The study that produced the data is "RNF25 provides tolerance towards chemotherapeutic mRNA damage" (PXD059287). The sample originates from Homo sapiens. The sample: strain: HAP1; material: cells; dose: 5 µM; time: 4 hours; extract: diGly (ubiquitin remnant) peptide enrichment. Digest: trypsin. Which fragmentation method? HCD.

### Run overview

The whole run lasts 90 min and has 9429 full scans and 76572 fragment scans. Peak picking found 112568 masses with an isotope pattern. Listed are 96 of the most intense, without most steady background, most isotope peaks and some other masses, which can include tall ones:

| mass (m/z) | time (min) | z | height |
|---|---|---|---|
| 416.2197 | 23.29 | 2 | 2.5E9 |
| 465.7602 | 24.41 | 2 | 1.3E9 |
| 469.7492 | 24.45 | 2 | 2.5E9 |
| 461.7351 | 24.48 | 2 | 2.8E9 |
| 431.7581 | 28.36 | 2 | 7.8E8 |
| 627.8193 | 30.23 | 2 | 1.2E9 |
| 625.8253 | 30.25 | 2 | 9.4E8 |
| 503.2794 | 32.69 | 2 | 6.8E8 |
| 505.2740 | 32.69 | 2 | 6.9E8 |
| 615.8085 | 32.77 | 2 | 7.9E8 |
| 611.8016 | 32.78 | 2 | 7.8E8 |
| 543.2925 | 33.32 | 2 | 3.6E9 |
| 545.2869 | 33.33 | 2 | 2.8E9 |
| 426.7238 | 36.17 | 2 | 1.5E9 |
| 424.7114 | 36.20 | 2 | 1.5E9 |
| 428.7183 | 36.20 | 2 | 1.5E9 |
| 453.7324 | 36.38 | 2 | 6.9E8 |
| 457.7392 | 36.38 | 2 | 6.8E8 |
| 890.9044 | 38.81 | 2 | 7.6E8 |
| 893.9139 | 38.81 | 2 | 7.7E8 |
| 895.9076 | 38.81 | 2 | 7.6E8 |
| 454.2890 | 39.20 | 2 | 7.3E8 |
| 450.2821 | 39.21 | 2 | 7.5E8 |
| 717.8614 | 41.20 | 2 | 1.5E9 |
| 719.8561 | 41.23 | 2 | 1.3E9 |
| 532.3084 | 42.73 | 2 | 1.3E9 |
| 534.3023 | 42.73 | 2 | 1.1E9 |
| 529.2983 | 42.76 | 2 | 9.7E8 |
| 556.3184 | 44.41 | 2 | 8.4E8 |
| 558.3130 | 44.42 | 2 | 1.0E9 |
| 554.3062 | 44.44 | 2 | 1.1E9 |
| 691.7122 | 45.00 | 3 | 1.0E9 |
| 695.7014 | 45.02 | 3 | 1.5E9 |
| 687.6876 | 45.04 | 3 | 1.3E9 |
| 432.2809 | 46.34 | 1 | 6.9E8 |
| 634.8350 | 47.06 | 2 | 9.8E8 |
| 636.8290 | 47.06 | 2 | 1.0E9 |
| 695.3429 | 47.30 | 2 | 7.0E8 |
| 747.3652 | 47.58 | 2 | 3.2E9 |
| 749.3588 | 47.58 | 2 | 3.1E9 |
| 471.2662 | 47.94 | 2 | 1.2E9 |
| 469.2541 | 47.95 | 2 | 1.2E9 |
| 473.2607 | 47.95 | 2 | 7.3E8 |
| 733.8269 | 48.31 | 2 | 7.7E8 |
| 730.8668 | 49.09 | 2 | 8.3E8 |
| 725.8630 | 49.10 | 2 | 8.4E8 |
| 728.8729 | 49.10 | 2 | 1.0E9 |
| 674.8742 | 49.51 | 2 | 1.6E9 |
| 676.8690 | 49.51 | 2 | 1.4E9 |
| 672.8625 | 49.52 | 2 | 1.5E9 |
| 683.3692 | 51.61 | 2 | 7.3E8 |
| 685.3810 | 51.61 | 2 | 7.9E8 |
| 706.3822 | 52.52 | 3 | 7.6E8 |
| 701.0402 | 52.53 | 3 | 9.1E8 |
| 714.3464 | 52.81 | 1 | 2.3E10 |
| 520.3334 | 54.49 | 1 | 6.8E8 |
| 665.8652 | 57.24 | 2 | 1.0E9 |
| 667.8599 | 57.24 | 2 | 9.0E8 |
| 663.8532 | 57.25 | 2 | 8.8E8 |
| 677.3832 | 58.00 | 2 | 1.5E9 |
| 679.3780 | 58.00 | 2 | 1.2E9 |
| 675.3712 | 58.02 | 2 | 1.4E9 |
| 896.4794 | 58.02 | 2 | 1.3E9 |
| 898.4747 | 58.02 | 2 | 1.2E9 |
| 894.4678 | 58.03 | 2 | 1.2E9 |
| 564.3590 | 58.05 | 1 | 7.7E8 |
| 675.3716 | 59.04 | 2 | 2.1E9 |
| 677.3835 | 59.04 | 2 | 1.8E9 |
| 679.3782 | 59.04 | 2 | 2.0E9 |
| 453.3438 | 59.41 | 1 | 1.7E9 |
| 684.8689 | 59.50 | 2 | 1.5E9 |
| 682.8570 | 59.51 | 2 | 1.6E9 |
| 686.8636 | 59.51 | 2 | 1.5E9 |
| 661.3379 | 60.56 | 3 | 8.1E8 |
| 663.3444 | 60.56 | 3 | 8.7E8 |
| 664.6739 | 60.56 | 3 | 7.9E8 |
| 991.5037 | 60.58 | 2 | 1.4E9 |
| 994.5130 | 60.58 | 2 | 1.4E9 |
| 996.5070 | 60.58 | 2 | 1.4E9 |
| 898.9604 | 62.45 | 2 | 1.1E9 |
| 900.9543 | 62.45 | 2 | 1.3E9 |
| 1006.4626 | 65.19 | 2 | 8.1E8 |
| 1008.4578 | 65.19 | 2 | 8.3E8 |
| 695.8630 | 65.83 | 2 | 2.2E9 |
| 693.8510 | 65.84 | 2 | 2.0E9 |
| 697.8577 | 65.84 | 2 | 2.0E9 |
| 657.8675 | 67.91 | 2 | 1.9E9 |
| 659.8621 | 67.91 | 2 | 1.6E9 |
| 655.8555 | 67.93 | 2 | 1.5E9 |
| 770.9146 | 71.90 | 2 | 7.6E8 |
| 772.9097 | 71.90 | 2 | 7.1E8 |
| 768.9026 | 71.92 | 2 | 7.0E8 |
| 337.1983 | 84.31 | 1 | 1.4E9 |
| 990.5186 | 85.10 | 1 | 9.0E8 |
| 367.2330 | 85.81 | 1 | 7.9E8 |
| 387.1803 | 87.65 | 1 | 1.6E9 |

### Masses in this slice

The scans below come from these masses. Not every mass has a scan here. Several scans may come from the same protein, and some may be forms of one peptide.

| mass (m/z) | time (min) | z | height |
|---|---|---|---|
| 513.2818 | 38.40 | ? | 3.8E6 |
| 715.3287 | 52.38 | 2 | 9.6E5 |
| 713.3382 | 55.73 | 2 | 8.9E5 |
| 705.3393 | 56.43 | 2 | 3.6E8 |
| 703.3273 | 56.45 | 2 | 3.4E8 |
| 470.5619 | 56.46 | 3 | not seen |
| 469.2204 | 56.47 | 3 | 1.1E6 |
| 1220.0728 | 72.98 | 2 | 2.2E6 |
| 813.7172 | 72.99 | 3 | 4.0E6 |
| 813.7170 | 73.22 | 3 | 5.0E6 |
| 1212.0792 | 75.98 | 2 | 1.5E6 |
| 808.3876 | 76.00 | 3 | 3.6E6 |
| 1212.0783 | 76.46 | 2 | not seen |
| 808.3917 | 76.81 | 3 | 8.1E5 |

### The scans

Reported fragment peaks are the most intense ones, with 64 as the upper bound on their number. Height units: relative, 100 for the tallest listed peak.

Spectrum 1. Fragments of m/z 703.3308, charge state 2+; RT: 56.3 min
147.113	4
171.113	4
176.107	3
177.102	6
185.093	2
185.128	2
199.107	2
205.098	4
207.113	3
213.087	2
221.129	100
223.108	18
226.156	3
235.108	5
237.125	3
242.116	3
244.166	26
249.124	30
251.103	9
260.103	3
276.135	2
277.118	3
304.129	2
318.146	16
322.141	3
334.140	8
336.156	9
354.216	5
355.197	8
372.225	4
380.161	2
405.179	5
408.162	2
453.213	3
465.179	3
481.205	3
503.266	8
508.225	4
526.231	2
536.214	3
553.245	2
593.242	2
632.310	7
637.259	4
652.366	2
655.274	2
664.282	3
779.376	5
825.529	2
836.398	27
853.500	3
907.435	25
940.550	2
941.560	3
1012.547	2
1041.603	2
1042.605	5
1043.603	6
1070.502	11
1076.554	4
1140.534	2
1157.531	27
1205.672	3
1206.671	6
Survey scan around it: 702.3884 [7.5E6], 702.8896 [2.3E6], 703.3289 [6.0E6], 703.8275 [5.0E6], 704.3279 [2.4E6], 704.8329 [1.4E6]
Proposed sequence: TFSYAGFEMQPK
Confidence: very strong
Source protein: T-complex protein 1 subunit eta (CCT7, Q99832)
Peaks accounted for: y1 = 147.113, y2 = 244.166, y3 = 372.225, y4 = 503.266, y5 = 632.310, y6 = 779.376, y7 = 836.398, y8 = 907.435, y9 = 1070.502, y10 = 1157.531, b2 = 249.124, b3 = 336.156, y2-H2O = 226.156, y3-H2O = 354.216, y3-NH3 = 355.197, b3-H2O = 318.146, b4-H2O = 481.205, a2 = 221.129, int GF-CO = 177.102, int GF = 205.098, int FS-CO = 207.113, int SY-CO = 223.108, int FS = 235.108, int SY = 251.103, int AGF = 276.135, int FE = 277.118, int SYA-H2O = 304.129, int SYA = 322.141, int GFE = 334.140, int AGFE = 405.179, int FEM = 408.162, int GFEM = 465.179, int FEMQ = 536.214

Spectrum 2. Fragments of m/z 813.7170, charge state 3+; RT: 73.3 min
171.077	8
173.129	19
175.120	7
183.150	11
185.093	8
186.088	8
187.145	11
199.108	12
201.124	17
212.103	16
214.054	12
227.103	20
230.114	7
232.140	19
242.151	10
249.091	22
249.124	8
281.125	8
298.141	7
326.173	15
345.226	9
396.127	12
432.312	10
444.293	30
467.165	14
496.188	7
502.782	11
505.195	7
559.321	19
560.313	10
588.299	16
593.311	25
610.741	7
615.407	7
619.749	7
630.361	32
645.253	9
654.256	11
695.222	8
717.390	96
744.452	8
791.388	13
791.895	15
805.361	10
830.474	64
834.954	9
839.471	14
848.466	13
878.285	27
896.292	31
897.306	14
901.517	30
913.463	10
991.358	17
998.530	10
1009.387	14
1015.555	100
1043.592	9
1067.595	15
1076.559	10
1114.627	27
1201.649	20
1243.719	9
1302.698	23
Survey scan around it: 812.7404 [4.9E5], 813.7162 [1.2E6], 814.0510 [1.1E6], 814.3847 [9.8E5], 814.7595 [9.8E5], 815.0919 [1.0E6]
Proposed sequence: TM[+15.9949]M[+15.9949]AC[+125.0477]GGSIQTSVNALSADVLGR
Confidence: strong
Source protein: T-complex protein 1 subunit eta (CCT7, Q99832)
Peaks accounted for: y1 = 175.120, y2 = 232.140, y3 = 345.226, y4 = 444.293, y5 = 559.321, y6 = 630.361, y7 = 717.390, y8 = 830.474, y9 = 901.517, y10 = 1015.555, y11 = 1114.627, y12 = 1201.649, y13 = 1302.698, b2 = 249.091, b3 = 396.127, b4 = 467.165, b5 = 695.222, b8 = 896.292, b9 = 1009.387, y10-NH3 = 998.530, b2-CH4SO = 185.093, b8-H2O = 878.285, b9-H2O = 991.358, int SI-CO = 173.129, int NA = 186.088, int SI = 201.124, int QT-H2O = 212.103, int QT = 230.114, int IQ = 242.151

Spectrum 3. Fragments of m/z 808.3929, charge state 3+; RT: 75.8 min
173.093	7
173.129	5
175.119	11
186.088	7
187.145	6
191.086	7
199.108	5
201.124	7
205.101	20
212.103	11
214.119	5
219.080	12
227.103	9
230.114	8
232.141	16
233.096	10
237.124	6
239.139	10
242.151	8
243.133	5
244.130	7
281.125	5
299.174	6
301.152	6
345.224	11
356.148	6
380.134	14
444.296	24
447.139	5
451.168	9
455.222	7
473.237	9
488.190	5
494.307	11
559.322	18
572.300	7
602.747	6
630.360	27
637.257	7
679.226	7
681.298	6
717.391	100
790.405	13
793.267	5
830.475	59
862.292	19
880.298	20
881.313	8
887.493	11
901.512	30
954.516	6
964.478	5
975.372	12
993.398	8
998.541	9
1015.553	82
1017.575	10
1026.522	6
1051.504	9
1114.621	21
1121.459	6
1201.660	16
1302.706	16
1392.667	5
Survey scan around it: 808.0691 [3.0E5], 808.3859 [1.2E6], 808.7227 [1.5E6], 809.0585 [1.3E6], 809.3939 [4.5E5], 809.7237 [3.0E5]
Against scan 2, this peptide measures about 15.97 Da lighter. Recurring here: that scan's y6, y7, y8, y9, y10, y11, y12 and y13. Moved by the same mass: scan 2's b9 to 993.398.
Proposed sequence: TMM[+15.9949]AC[+125.0477]GGSIQTSVNALSADVLGR
Confidence: strong
Alternatives: TM[+15.9949]MAC[+125.0477]GGSIQTSVNALSADVLGR, very weak
The peaks do not settle the modification site.
Source protein: T-complex protein 1 subunit eta (CCT7, Q99832)
Fragments explained for the leading candidate: y1 = 175.119, y2 = 232.141, y3 = 345.224, y4 = 444.296, y5 = 559.322, y6 = 630.360, y7 = 717.391, y8 = 830.475, y9 = 901.512, y10 = 1015.553, y11 = 1114.621, y12 = 1201.660, y13 = 1302.706, b2 = 233.096, b3 = 380.134, b4 = 451.168, b5 = 679.226, b7 = 793.267, b8 = 880.298, b9 = 993.398, b10 = 1121.459, y10-NH3 = 998.541, b8-H2O = 862.292, b9-H2O = 975.372, a2 = 205.101, int SI-CO = 173.129, int NA = 186.088, int M[+15.9949]A-CO = 191.086, int SI = 201.124, int QT-H2O = 212.103, int VN = 214.119, int M[+15.9949]A = 219.080, int QT = 230.114, int IQ = 242.151, int NAL = 299.174, int SVN = 301.152, int M[+15.9949]AC[+125.0477] = 447.139

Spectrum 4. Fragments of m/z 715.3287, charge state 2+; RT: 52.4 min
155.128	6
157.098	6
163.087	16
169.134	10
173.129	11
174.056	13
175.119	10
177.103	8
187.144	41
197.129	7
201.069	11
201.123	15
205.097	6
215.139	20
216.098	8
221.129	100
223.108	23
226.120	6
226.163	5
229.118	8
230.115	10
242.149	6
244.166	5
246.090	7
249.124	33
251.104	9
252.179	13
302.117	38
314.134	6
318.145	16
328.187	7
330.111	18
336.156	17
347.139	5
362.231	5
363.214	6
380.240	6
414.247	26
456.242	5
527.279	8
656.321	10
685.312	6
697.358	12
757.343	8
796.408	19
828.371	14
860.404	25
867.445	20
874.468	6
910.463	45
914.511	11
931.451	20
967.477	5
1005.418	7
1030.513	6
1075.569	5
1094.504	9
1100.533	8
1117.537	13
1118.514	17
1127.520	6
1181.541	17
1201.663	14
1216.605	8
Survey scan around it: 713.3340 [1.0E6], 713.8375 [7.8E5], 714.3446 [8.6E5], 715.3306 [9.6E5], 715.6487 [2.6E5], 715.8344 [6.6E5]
Against scan 1, the neutral mass is about 24.00 Da heavier. The peaks in common include scan 1's b2 and b3. Shifted by that mass: scan 1's y5 to 656.321, y7 to 860.404, y8 to 931.451, y9 to 1094.504, y10 to 1181.541.
Proposed sequence: TFSYAGFEM(ox)QPK(+8)
Confidence: very strong
Source protein: T-complex protein 1 subunit eta (CCT7, Q99832)
Peaks accounted for: y1 = 155.128, y2 = 252.179, y3 = 380.240, y4 = 527.279, y5 = 656.321, y7 = 860.404, y8 = 931.451, y9 = 1094.504, y10 = 1181.541, b2 = 249.124, b3 = 336.156, y3-H2O = 362.231, y3-NH3 = 363.214, y7-CH4SO = 796.408, y8-CH4SO = 867.445, y9-CH4SO = 1030.513, b3-H2O = 318.145, a2 = 221.129

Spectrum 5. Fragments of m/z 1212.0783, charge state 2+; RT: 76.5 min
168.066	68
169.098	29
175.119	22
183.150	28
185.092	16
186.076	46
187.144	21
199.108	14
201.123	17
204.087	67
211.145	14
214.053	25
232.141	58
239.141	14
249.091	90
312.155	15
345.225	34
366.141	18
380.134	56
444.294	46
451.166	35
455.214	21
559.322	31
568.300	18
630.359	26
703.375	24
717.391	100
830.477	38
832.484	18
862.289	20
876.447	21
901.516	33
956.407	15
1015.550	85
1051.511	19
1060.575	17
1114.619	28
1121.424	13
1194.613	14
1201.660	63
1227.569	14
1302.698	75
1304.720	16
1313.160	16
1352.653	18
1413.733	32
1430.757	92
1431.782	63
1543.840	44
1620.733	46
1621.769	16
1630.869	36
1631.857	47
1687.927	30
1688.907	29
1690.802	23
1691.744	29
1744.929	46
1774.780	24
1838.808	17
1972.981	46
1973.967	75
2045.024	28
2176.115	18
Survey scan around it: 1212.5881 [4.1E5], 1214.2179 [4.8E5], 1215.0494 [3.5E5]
Same neutral mass as scan 3, at another charge. A modification may sit on another residue here, which would move the fragments between the two sites. Shared peaks include scan 3's y6, y7, y8, y9, y10, y11, y12 and y13.
Proposed sequence: TM[+15.9949]MAC[+125.0477]GGSIQTSVNALSADVLGR
Confidence: strong
Source protein: T-complex protein 1 subunit eta (CCT7, Q99832)
Peaks accounted for: y1 = 175.119, y2 = 232.141, y3 = 345.225, y4 = 444.294, y5 = 559.322, y6 = 630.359, y7 = 717.391, y8 = 830.477, y9 = 901.516, y10 = 1015.550, y11 = 1114.619, y12 = 1201.660, y13 = 1302.698, y14 = 1430.757, y15 = 1543.840, y16 = 1630.869, y17 = 1687.927, y18 = 1744.929, y19 = 1972.981, b2 = 249.091, b3 = 380.134, b4 = 451.166, b10 = 1121.424, y14-NH3 = 1413.733, b2-CH4SO = 185.092, b8-H2O = 862.289, int SI = 201.123

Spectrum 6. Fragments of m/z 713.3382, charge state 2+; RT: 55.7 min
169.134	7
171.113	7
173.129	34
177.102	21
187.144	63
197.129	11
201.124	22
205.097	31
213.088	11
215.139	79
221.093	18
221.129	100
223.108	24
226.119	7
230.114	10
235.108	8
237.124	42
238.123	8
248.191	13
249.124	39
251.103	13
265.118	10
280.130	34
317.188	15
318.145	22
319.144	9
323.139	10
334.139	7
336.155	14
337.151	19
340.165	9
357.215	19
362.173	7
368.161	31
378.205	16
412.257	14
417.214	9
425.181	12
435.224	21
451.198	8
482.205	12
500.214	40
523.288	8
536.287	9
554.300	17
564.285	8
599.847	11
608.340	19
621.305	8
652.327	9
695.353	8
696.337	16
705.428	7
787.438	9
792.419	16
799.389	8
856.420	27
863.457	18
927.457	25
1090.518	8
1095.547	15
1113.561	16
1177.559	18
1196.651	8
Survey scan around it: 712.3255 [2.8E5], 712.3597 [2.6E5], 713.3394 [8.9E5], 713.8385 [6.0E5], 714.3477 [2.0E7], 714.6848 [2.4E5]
Against scan 4, this peptide measures about 3.98 Da lighter. Recurring here: scan 4's b2 and b3. Moved by the same mass: scan 4's y2 to 248.191, y4 to 523.288, y5 to 652.327, y7 to 856.420, y8 to 927.457.
Proposed sequence: TFSYAGFEM(ox)QPK(+4)
Confidence: very strong
Source protein: T-complex protein 1 subunit eta (CCT7, Q99832)
Peaks accounted for: y2 = 248.191, y4 = 523.288, y5 = 652.327, y6 = 799.389, y7 = 856.420, y8 = 927.457, y9 = 1090.518, y10 = 1177.559, b2 = 249.124, b3 = 336.155, y7-CH4SO = 792.419, y8-CH4SO = 863.457, y10-CH4SO = 1113.561, b3-H2O = 318.145, a2 = 221.129, int GFE = 334.139

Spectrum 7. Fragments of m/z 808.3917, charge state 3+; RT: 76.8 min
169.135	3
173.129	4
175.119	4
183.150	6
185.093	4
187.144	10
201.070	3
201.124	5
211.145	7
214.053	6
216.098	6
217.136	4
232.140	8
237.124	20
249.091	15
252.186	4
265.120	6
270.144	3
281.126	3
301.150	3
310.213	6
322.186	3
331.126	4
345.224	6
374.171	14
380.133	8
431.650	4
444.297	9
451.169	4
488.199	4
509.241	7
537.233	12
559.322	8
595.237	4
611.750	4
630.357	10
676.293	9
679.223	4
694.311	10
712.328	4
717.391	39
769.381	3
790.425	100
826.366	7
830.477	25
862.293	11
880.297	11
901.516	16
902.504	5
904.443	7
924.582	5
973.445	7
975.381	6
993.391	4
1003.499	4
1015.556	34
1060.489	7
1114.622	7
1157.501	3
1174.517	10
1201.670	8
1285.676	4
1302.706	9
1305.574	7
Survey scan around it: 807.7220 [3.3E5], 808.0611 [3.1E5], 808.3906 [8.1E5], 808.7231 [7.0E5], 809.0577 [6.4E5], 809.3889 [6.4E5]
Same precursor as scan 3. A modification may sit on another residue here, which would move the fragments between the two sites. Recurring here: that scan's y6, y7, y8, y9, y10, y11, y12 and y13.
Proposed sequence: TM[+15.9949]MAC[+125.0477]GGSIQTSVNALSADVLGR
Confidence: strong
Source protein: T-complex protein 1 subunit eta (CCT7, Q99832)
Peaks accounted for: y1 = 175.119, y2 = 232.140, y3 = 345.224, y4 = 444.297, y5 = 559.322, y6 = 630.357, y7 = 717.391, y8 = 830.477, y9 = 901.516, y10 = 1015.556, y11 = 1114.622, y12 = 1201.670, y13 = 1302.706, b2 = 249.091, b3 = 380.133, b4 = 451.169, b5 = 679.223, b8 = 880.297, b9 = 993.391, y13-NH3 = 1285.676, b2-CH4SO = 185.093, b8-H2O = 862.293, b9-H2O = 975.381, int SI-CO = 173.129, int SI = 201.124, int SVN = 301.150

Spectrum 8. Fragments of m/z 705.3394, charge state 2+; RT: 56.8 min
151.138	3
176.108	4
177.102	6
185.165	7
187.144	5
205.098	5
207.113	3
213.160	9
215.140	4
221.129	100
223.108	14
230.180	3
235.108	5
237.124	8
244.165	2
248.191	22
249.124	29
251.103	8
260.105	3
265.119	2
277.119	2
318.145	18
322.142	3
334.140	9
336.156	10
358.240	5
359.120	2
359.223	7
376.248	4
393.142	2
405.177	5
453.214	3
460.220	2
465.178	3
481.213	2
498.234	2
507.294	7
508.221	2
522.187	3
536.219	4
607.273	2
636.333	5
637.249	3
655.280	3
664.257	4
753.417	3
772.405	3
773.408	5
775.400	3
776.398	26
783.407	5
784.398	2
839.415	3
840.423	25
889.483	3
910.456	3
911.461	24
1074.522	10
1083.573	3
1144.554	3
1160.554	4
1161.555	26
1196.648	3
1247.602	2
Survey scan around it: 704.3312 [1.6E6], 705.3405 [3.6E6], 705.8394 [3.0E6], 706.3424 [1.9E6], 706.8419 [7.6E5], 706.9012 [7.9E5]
Against scan 1, this peptide measures about 4.02 Da heavier. The peaks in common include that scan's b2 and b3. Moved by the same mass: that scan's y2 to 248.191, y3 to 376.248, y4 to 507.294, y5 to 636.333, y6 to 783.407.
Proposed sequence: TFSYAGFEMQPK(+4)
Confidence: very strong
Source protein: T-complex protein 1 subunit eta (CCT7, Q99832)
Peaks accounted for: y1 = 151.138, y2 = 248.191, y3 = 376.248, y4 = 507.294, y5 = 636.333, y6 = 783.407, y7 = 840.423, y8 = 911.461, y9 = 1074.522, y10 = 1161.555, b2 = 249.124, b3 = 336.156, y2-H2O = 230.180, y3-H2O = 358.240, y3-NH3 = 359.223, b3-H2O = 318.145, b4-H2O = 481.213, a2 = 221.129, int GF-CO = 177.102, int GF = 205.098, int FS-CO = 207.113, int SY-CO = 223.108, int FS = 235.108, int SY = 251.103, int MQ = 260.105, int FE = 277.119, int SYA = 322.142, int GFE = 334.140, int AGFE = 405.177, int GFEM = 465.178, int FEMQ = 536.219

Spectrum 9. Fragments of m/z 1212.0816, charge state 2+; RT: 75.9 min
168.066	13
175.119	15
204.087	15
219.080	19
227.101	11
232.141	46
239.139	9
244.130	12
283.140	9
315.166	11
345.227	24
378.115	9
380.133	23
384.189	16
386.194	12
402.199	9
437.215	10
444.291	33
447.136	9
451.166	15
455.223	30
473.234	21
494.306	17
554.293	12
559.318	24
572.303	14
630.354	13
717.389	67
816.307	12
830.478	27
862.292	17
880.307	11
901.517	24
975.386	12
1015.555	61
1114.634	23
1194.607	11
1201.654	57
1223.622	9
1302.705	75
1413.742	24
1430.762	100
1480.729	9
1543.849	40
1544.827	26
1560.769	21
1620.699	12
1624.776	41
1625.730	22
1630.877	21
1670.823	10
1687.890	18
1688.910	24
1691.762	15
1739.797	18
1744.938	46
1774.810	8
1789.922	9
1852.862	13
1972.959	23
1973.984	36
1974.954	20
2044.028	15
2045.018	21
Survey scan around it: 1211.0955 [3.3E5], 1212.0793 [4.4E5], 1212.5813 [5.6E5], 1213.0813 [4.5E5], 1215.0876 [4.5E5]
Same neutral mass as scan 7, in a different charge state. A modification may sit on another residue here, which would move the fragments between the two sites. Shared peaks include that scan's y6, y7, y8, y9, y10, y11, y12 and y13.
Proposed sequence: TMM[+15.9949]AC[+125.0477]GGSIQTSVNALSADVLGR
Confidence: moderate
Alternatives: TM[+15.9949]MAC[+125.0477]GGSIQTSVNALSADVLGR, very weak
The peaks do not settle the modification site.
Source protein: T-complex protein 1 subunit eta (CCT7, Q99832)
Fragments explained for the leading candidate: y1 = 175.119, y2 = 232.141, y3 = 345.227, y4 = 444.291, y5 = 559.318, y6 = 630.354, y7 = 717.389, y8 = 830.478, y9 = 901.517, y10 = 1015.555, y11 = 1114.634, y12 = 1201.654, y13 = 1302.705, y14 = 1430.762, y15 = 1543.849, y16 = 1630.877, y17 = 1687.890, y18 = 1744.938, y19 = 1972.959, y20 = 2044.028, b3 = 380.133, b4 = 451.166, b8 = 880.307, y14-NH3 = 1413.742, b8-CH4SO = 816.307, b8-H2O = 862.292, b9-H2O = 975.386, int M[+15.9949]A = 219.080, int GGSI = 315.166, int TSVN = 402.199, int M[+15.9949]AC[+125.0477] = 447.136, y20 isotope = 2045.018

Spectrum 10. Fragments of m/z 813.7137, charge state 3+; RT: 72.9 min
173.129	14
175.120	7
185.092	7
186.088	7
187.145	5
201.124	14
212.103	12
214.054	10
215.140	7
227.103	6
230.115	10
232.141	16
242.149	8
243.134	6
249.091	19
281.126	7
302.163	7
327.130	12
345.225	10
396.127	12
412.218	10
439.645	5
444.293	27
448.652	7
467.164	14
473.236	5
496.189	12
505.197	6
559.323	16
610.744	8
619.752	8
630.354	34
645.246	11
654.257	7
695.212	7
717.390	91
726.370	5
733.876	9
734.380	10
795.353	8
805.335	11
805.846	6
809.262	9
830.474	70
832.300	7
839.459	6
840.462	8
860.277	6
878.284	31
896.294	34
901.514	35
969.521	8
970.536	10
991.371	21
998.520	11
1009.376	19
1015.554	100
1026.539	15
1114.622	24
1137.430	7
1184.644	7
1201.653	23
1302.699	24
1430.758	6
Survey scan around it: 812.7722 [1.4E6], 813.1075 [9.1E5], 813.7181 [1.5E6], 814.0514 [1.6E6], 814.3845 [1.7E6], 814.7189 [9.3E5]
Same precursor as scan 2 and at about the same time. Shared peaks include scan 2's y6, y7, y8, y9, y10, y11, y12 and y13.
Proposed sequence: TM[+15.9949]M[+15.9949]AC[+125.0477]GGSIQTSVNALSADVLGR
Confidence: strong
Source protein: T-complex protein 1 subunit eta (CCT7, Q99832)
Peaks accounted for: y1 = 175.120, y2 = 232.141, y3 = 345.225, y4 = 444.293, y5 = 559.323, y6 = 630.354, y7 = 717.390, y8 = 830.474, y9 = 901.514, y10 = 1015.554, y11 = 1114.622, y12 = 1201.653, y13 = 1302.699, y14 = 1430.758, b2 = 249.091, b3 = 396.127, b4 = 467.164, b7 = 809.262, b8 = 896.294, b9 = 1009.376, b10 = 1137.430, y10-NH3 = 998.520, b2-CH4SO = 185.092, b8-CH4SO = 832.300, b8-H2O = 878.284, b9-H2O = 991.371, int SI-CO = 173.129, int NA = 186.088, int SI = 201.124, int QT-H2O = 212.103, int QT = 230.115, int IQ = 242.149

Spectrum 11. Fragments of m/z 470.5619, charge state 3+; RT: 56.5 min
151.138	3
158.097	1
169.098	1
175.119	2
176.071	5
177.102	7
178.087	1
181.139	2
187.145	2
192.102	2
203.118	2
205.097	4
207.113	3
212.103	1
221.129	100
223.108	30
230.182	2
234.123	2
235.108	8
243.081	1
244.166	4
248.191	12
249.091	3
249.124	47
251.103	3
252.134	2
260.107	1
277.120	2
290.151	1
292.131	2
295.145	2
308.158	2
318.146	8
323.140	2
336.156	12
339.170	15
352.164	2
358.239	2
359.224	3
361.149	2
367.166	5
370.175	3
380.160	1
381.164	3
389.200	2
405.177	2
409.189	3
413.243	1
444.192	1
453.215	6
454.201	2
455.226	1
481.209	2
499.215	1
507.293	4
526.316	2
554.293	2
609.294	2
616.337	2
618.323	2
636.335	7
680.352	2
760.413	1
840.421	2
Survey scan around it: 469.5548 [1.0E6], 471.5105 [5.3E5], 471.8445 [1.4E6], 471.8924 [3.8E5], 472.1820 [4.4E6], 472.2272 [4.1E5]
Same neutral mass as scan 8, in a different charge state and at about the same time. Recurring here: that scan's b2, b3, y1, y2, y4, y5 and y7.
Proposed sequence: TFSYAGFEMQPK(+4)
Confidence: very strong
Source protein: T-complex protein 1 subunit eta (CCT7, Q99832)
Peaks accounted for: y1 = 151.138, y2 = 248.191, y4 = 507.293, y5 = 636.335, y7 = 840.421, b2 = 249.124, b3 = 336.156, b4 = 499.215, y2-H2O = 230.182, y3-H2O = 358.239, y3-NH3 = 359.224, y5-H2O = 618.323, b3-H2O = 318.146, b4-H2O = 481.209, a2 = 221.129, a3 = 308.158, int GF-CO = 177.102, int GF = 205.097, int FS-CO = 207.113, int SY-CO = 223.108, int FS = 235.108, int SY = 251.103, int MQ = 260.107, int FE = 277.120, int YAG = 292.131, int AGFE = 405.177

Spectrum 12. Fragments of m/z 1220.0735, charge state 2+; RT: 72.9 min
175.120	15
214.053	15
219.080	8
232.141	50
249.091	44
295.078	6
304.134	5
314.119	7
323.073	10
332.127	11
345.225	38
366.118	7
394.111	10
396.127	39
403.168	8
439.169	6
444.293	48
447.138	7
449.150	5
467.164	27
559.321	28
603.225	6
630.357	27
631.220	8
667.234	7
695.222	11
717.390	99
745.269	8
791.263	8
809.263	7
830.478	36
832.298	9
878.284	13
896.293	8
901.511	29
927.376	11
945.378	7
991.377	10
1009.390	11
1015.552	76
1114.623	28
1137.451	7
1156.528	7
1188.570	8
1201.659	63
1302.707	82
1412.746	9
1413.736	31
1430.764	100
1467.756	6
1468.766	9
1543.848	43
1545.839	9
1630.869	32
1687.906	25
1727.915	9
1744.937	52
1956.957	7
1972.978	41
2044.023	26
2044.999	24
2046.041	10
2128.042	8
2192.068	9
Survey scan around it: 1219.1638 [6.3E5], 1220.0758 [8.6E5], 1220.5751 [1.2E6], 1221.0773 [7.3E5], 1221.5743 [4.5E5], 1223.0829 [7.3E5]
The same neutral mass as scan 2, at another charge and at about the same time. Shared peaks include scan 2's y6, y7, y8, y9, y10, y11, y12 and y13.
Proposed sequence: TM[+15.9949]M[+15.9949]AC[+125.0477]GGSIQTSVNALSADVLGR
Confidence: strong
Source protein: T-complex protein 1 subunit eta (CCT7, Q99832)
Peaks accounted for: y1 = 175.120, y2 = 232.141, y3 = 345.225, y4 = 444.293, y5 = 559.321, y6 = 630.357, y7 = 717.390, y8 = 830.478, y9 = 901.511, y10 = 1015.552, y11 = 1114.623, y12 = 1201.659, y13 = 1302.707, y14 = 1430.764, y15 = 1543.848, y16 = 1630.869, y17 = 1687.906, y18 = 1744.937, y19 = 1972.978, y20 = 2044.023, b2 = 249.091, b3 = 396.127, b4 = 467.164, b5 = 695.222, b7 = 809.263, b8 = 896.293, b9 = 1009.390, b10 = 1137.451, y14-H2O = 1412.746, y14-NH3 = 1413.736, y18-NH3 = 1727.915, b3-CH4SO = 332.127, b4-CH4SO = 403.168, b4-H2O = 449.150, b5-CH4SO = 631.220, b7-CH4SO = 745.269, b7-H2O = 791.263, b8-CH4SO = 832.298, b8-H2O = 878.284, b9-CH4SO = 945.378, b9-H2O = 991.377, a4 = 439.169, int M[+15.9949]A = 219.080, int M[+15.9949]M[+15.9949] = 295.078, int M[+15.9949]M[+15.9949]A = 366.118, int M[+15.9949]AC[+125.0477] = 447.138

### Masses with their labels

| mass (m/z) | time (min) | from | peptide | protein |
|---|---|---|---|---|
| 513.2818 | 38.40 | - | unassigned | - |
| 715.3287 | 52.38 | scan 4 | TFSYAGFEM(ox)QPK(+8) | CCT7 |
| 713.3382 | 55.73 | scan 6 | TFSYAGFEM(ox)QPK(+4) | CCT7 |
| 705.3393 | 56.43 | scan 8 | TFSYAGFEMQPK(+4) | CCT7 |
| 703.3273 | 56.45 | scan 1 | TFSYAGFEMQPK | CCT7 |
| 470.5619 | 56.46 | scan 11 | TFSYAGFEMQPK(+4) | CCT7 |
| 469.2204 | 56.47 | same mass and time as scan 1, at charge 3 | TFSYAGFEMQPK | CCT7 |
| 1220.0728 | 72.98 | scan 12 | TM[+15.9949]M[+15.9949]AC[+125.0477]GGSIQTSVNALSADVLGR | CCT7 |
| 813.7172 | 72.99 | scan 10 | TM[+15.9949]M[+15.9949]AC[+125.0477]GGSIQTSVNALSADVLGR | CCT7 |
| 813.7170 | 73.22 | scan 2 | TM[+15.9949]M[+15.9949]AC[+125.0477]GGSIQTSVNALSADVLGR | CCT7 |
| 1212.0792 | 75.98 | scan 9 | TMM[+15.9949]AC[+125.0477]GGSIQTSVNALSADVLGR (site uncertain) | CCT7 |
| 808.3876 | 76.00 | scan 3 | TMM[+15.9949]AC[+125.0477]GGSIQTSVNALSADVLGR (site uncertain) | CCT7 |
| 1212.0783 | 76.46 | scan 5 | TM[+15.9949]MAC[+125.0477]GGSIQTSVNALSADVLGR | CCT7 |
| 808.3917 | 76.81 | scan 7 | TM[+15.9949]MAC[+125.0477]GGSIQTSVNALSADVLGR | CCT7 |

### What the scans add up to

- Scans 1, 2, 3, 4, 5, 6, 7, 8, 9, 10, 11 and 12: 2 peptides of T-complex protein 1 subunit eta (CCT7, Q99832). These scans cover residues 219-230 and 322-344 of its 543 residues.